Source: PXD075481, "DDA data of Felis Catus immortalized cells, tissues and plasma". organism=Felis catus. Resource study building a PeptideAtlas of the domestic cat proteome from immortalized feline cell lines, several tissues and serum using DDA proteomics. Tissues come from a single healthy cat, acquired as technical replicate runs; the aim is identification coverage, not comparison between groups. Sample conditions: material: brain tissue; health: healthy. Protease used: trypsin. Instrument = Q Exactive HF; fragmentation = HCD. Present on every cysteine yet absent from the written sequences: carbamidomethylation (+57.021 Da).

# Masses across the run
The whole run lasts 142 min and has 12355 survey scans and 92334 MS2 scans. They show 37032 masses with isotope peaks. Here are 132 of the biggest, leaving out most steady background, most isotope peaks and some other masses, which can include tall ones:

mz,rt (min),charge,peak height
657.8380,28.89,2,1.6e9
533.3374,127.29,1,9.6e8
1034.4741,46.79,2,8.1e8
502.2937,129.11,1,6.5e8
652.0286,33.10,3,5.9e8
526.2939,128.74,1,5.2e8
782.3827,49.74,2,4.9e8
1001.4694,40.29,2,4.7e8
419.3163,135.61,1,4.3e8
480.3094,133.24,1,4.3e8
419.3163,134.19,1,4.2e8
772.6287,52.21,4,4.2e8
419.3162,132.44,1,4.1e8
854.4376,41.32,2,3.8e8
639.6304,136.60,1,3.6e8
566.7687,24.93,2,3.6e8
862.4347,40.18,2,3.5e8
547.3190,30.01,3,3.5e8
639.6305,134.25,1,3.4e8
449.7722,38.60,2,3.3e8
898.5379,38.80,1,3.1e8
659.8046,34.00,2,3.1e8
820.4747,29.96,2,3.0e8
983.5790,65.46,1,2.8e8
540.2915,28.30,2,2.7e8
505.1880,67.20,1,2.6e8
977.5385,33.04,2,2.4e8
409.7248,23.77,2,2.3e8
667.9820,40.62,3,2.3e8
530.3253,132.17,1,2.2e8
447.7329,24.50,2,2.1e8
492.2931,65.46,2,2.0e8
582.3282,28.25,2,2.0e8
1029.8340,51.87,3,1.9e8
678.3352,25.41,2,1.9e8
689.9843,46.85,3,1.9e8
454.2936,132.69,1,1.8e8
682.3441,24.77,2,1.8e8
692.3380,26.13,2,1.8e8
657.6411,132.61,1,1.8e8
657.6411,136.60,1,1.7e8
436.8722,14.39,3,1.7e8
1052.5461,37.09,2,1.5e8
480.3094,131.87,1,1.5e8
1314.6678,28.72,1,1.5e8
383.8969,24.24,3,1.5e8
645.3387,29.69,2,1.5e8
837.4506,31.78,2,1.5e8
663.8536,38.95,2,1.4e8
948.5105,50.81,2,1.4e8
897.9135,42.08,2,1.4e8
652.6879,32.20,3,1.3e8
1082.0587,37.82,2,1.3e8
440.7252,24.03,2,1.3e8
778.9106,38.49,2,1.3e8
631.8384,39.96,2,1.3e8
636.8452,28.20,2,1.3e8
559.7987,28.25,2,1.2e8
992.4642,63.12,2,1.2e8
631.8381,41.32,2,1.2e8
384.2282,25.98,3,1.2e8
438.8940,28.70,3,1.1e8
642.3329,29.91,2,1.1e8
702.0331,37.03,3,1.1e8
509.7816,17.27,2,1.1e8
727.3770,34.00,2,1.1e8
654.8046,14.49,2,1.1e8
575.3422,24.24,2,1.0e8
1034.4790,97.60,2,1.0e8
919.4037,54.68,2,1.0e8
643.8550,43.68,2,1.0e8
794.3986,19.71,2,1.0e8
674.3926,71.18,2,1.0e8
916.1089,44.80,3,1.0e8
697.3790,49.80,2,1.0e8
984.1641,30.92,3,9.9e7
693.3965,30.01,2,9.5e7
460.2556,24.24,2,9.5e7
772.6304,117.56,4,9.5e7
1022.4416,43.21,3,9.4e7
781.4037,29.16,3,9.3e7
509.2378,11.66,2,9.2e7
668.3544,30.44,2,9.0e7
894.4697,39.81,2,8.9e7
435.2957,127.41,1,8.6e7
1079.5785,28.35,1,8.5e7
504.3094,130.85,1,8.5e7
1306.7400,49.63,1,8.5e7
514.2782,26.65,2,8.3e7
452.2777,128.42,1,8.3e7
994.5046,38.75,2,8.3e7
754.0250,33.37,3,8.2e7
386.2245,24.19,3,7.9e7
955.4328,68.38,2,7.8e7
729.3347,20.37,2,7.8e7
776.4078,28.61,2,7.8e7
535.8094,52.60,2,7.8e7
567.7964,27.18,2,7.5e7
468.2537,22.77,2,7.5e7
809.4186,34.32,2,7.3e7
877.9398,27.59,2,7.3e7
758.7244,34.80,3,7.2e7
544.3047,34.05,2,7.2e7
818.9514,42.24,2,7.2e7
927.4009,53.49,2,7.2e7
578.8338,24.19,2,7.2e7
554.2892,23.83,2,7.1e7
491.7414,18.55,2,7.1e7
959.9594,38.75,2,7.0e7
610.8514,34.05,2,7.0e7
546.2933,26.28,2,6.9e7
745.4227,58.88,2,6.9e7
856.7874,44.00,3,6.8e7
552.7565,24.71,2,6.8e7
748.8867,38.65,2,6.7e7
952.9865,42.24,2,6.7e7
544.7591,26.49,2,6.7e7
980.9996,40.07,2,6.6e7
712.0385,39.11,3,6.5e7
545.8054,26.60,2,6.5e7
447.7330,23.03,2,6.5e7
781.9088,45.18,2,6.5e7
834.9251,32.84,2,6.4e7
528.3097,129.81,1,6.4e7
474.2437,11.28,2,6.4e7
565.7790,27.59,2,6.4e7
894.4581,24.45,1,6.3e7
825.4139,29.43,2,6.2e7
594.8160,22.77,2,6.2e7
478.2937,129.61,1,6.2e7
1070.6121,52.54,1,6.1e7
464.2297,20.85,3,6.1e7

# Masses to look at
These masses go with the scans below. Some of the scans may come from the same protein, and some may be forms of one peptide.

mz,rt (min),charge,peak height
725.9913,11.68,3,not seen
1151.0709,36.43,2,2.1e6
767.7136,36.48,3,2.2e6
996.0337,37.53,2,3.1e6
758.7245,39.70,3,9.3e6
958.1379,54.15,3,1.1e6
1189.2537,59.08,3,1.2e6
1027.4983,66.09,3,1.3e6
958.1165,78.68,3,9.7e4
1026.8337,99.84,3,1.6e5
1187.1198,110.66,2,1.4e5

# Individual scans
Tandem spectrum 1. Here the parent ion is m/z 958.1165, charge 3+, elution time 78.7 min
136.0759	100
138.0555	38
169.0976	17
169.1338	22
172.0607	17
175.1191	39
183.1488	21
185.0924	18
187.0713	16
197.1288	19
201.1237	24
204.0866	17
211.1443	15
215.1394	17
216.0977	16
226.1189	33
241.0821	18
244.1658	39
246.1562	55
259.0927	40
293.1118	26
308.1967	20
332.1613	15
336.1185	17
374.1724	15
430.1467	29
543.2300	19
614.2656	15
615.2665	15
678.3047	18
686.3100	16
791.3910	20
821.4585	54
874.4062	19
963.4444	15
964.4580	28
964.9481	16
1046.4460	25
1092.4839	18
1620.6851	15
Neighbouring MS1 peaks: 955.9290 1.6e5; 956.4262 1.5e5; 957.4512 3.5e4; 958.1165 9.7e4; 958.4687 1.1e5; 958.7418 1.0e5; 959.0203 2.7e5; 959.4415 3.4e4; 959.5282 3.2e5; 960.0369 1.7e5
Match: GELSPSFLNPPLPQSTDEGDLSTEDAR [90%]
Assignments:
175.1191 → y_1
187.0713 → b_2
246.1562 → y_2
308.1967 → int. PPL
332.1613 → int. PSF
678.3047 → y_6
791.3910 → y_7
963.4444 → y_9
964.4580 → y_18^2+
1092.4839 → y_10
1620.6851 → y_15

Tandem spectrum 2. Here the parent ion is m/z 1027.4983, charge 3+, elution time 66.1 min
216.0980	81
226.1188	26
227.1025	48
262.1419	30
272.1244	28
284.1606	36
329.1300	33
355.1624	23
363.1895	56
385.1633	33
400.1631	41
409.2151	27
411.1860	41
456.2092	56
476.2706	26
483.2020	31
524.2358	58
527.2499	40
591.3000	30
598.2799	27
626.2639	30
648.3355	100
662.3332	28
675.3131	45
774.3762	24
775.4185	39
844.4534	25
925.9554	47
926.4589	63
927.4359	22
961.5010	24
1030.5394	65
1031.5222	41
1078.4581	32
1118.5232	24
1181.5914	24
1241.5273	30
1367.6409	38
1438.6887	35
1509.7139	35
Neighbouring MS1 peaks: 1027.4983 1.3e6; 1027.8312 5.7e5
Match: TSIPEPCAATLSPPTDGTTGYSVLADITDK at M+2 [90%]
Assignments:
262.1419 → y_2
284.1606 → b_3-H2O
329.1300 → int. PCA
363.1895 → y_3
400.1631 → int. PCAA
411.1860 → int. PPTD
476.2706 → y_4
591.3000 → y_5
626.2639 → int. PEPCAA
662.3332 → y_6
775.4185 → y_7
925.9554 → y_18^2+
926.4589 → y_18^2+ 13C
927.4359 → b_9
961.5010 → y_9
1181.5914 → y_11

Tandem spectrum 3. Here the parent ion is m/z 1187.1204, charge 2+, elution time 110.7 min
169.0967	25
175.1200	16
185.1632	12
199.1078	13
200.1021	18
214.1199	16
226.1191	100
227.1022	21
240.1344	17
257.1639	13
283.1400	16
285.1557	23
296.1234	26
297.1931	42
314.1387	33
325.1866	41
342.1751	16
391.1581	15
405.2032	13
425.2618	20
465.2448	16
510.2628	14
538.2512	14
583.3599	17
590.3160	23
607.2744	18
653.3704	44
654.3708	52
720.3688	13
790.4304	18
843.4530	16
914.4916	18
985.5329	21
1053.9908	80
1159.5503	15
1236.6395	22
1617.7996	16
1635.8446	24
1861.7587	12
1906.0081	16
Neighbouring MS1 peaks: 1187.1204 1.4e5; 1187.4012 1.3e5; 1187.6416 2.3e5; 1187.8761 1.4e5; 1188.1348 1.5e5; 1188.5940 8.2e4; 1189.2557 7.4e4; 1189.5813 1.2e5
Match: (-17.03)-QLSPESLGTLQFGELSLGKEEK [90%]
Assignments:
405.2032 → y_3
538.2512 → b_5
590.3160 → y_5
607.2744 → b_6-H2O
720.3688 → b_7-H2O
790.4304 → y_7
1236.6395 → y_11
1635.8446 → y_15

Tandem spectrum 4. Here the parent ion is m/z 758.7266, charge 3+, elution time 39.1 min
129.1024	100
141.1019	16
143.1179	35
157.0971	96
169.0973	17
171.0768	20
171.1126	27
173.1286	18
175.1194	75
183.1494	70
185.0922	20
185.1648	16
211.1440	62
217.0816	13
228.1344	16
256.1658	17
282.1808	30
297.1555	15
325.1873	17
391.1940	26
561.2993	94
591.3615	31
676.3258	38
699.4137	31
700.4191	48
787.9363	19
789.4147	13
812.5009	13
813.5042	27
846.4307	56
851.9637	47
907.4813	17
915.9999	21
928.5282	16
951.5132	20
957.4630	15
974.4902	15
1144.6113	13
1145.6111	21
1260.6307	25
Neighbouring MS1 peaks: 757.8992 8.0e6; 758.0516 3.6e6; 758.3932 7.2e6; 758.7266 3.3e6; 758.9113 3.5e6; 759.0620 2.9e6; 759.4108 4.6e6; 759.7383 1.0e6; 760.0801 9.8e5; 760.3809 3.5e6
Match: TSSPAQGAGTSVSALRPDLGFVR [90%]
Assignments:
171.0768 → b_2-H2O
175.1194 → y_1
591.3615 → y_5
787.9363 → y_15^2+
851.9637 → y_17^2+
907.4813 → y_18-NH3^2+
915.9999 → y_18^2+
951.5132 → y_19^2+

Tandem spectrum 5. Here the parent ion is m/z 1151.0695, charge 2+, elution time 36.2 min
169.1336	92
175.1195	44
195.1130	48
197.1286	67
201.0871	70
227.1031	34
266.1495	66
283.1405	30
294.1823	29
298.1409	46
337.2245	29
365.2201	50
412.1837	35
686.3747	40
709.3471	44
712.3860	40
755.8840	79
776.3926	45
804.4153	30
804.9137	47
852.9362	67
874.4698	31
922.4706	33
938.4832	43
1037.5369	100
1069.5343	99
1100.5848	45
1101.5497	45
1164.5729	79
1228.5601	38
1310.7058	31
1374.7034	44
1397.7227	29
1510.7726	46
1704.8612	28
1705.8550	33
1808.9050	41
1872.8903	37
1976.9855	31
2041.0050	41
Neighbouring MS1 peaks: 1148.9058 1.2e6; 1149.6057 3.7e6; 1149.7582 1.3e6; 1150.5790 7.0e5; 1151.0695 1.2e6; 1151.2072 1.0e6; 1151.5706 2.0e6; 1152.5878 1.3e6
Match: VPPAPGQESPIPEPEPM(+15.99)LPM(+15.99)R [90%]
Assignments:
169.1336 → a_2
175.1195 → y_1
197.1286 → b_2
266.1495 → int. PPA
283.1405 → int. PGQ
294.1823 → b_3
337.2245 → a_4
365.2201 → b_4
412.1837 → int. PGQE
712.3860 → y_6-CH4SO
776.3926 → b_8
938.4832 → y_8-CH4SO
1069.5343 → y_20-CH4SO^2+
1101.5497 → y_20^2+
1164.5729 → y_10-CH4SO
1228.5601 → y_10
1705.8550 → b_17-CH4SO
2041.0050 → y_19-CH4SO

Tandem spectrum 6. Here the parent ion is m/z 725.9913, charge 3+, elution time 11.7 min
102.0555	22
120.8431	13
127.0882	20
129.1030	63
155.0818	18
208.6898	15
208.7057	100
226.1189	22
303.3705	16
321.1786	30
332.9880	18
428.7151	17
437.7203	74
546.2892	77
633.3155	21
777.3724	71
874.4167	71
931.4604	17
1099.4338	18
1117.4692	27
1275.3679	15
Match: KAEGETEEEGGAGGPGSSPQSSK [90%]
Assignments:
102.0555 → immonium E
127.0882 → int. GP-CO
129.1030 → y_1-H2O
155.0818 → int. GP
226.1189 → int. PQ
321.1786 → y_3
428.7151 → y_9-H2O^2+
437.7203 → y_9^2+
546.2892 → y_5
633.3155 → y_6
777.3724 → y_8
874.4167 → y_9
931.4604 → y_10
1099.4338 → b_11-H2O
1117.4692 → b_11

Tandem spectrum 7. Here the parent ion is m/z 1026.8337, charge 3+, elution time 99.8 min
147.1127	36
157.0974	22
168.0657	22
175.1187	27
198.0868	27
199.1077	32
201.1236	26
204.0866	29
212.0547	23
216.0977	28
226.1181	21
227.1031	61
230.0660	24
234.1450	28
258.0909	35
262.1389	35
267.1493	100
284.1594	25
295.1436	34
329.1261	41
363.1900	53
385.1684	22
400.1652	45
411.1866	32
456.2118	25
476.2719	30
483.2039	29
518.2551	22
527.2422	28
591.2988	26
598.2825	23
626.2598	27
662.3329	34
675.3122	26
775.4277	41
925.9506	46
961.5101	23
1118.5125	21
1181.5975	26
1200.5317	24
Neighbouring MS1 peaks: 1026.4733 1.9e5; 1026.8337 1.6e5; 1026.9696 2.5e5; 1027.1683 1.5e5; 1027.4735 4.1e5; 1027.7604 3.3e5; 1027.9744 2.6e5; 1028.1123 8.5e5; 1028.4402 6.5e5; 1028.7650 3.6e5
Match: TSIPEPCAATLSPPTDGTTGYSVLADITDK [90%]
Assignments:
147.1127 → y_1
262.1389 → y_2
284.1594 → b_3-H2O
329.1261 → int. PCA
363.1900 → y_3
400.1652 → int. PCAA
411.1866 → int. PPTD
476.2719 → y_4
591.2988 → y_5
626.2598 → int. PEPCAA
662.3329 → y_6
775.4277 → y_7
925.9506 → y_18^2+
961.5101 → y_9
1181.5975 → y_11

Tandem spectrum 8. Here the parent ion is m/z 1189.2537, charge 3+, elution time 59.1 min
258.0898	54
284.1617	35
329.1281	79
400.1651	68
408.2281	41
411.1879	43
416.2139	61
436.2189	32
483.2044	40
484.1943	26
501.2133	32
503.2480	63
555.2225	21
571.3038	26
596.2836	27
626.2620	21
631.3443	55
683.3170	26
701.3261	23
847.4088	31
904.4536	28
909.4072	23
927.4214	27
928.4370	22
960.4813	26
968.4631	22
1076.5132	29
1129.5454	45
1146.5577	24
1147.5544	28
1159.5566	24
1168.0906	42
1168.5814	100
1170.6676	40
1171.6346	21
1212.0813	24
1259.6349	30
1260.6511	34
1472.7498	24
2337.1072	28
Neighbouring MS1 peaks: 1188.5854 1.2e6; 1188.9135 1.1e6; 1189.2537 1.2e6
Match: TSIPEPCAATLSPPTDGTTGYSVLADITDKSPDGK at M+3 [90%]
Assignments:
284.1617 → b_3-H2O
329.1281 → int. PCA
400.1651 → int. PCAA
411.1879 → int. PPTD
416.2139 → y_4
501.2133 → int. PCAAT
503.2480 → y_5
555.2225 → int. PEPCA
626.2620 → int. PEPCAA
631.3443 → y_6
847.4088 → y_8
909.4072 → b_9-H2O
927.4214 → b_9
960.4813 → y_9
1129.5454 → y_11-NH3
1146.5577 → y_11
1147.5544 → y_11 13C
1159.5566 → y_23-NH3^2+
1168.0906 → y_23^2+
1259.6349 → y_12

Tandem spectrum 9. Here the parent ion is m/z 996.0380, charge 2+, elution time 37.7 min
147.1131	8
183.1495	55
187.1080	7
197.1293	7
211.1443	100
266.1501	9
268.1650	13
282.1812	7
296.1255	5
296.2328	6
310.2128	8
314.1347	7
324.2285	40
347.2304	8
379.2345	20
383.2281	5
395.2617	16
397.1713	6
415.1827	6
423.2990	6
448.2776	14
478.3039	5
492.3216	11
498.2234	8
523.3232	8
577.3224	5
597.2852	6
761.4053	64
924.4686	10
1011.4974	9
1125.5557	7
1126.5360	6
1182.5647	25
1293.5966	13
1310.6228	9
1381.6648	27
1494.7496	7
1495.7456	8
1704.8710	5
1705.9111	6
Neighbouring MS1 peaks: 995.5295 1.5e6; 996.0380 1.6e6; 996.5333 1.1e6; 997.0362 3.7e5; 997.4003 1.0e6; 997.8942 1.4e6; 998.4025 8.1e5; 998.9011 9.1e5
Match: unknown

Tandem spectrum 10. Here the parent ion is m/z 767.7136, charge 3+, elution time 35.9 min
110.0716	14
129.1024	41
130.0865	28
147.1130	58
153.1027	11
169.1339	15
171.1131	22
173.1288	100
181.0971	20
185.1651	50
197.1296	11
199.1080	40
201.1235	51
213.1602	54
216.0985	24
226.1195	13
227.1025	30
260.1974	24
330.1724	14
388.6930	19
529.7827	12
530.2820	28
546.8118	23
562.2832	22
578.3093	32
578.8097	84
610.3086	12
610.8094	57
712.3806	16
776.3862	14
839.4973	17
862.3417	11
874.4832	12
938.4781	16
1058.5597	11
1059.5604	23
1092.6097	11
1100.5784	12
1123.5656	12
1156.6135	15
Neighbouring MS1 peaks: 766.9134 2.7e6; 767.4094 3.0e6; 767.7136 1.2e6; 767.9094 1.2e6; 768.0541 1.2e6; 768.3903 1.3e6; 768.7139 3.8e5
Match: VPPAPGQESPIPEPEPM(+15.99)LPM(+15.99)R [60%]
Assignments:
169.1339 → a_2
197.1296 → b_2
388.6930 → y_6^2+
712.3806 → y_6-CH4SO
776.3862 → b_8
938.4781 → y_8-CH4SO

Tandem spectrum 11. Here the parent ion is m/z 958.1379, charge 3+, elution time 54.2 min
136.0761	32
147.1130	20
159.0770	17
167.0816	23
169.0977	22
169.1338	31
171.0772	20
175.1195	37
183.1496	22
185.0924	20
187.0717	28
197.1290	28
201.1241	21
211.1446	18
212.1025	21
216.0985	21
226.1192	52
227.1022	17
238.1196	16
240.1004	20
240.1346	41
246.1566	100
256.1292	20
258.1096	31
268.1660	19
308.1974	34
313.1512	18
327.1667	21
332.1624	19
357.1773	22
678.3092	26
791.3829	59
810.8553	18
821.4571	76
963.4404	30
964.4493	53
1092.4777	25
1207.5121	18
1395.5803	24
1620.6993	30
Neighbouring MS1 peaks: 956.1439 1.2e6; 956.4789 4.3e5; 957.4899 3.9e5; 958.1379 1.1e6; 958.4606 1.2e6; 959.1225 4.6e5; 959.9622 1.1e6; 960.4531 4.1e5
The same precursor as scan 1, but 25 min earlier. Recurring here: that scan's b_2, y_1, y_2, y_6, y_9, y_10, y_15 and y_18^2+.
Match: GELSPSFLNPPLPQSTDEGDLSTEDAR [90%]
Assignments:
159.0770 → a_2
175.1195 → y_1
187.0717 → b_2
246.1566 → y_2
308.1974 → int. PPL
313.1512 → int. PQS
332.1624 → int. PSF
678.3092 → y_6
810.8553 → y_15^2+
963.4404 → y_9
964.4493 → y_18^2+
1092.4777 → y_10
1207.5121 → y_11
1395.5803 → y_13
1620.6993 → y_15

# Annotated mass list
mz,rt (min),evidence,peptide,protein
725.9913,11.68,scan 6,KAEGETEEEGGAGGPGSSPQSSK,MAP1A
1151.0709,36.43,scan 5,VPPAPGQESPIPEPEPM(+15.99)LPM(+15.99)R,MAP1A
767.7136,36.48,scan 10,VPPAPGQESPIPEPEPM(+15.99)LPM(+15.99)R (uncertain),"MAP1A, if the peptide is right"
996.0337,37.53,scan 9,unknown,-
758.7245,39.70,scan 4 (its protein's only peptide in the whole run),TSSPAQGAGTSVSALRPDLGFVR,PLLP (rests on one peptide)
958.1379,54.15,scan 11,GELSPSFLNPPLPQSTDEGDLSTEDAR,MAP1A
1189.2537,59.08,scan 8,TSIPEPCAATLSPPTDGTTGYSVLADITDKSPDGK at M+3,MAP1A
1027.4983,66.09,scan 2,TSIPEPCAATLSPPTDGTTGYSVLADITDK at M+2,MAP1A
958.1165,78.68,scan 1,GELSPSFLNPPLPQSTDEGDLSTEDAR,MAP1A
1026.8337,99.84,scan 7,TSIPEPCAATLSPPTDGTTGYSVLADITDK,MAP1A
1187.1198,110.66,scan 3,(-17.03)-QLSPESLGTLQFGELSLGKEEK,MAP1A

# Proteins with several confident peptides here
- Scans 1, 2, 3, 5, 6, 7, 8 and 11: 6 peptides of Microtubule associated protein 1A (MAP1A, A0ABI7Z5R3). These scans cover residues 1453-1474, 1490-1524, 2038-2058, 2139-2161 and 2677-2703 of its 3034 residues. Scan 10 may belong here too.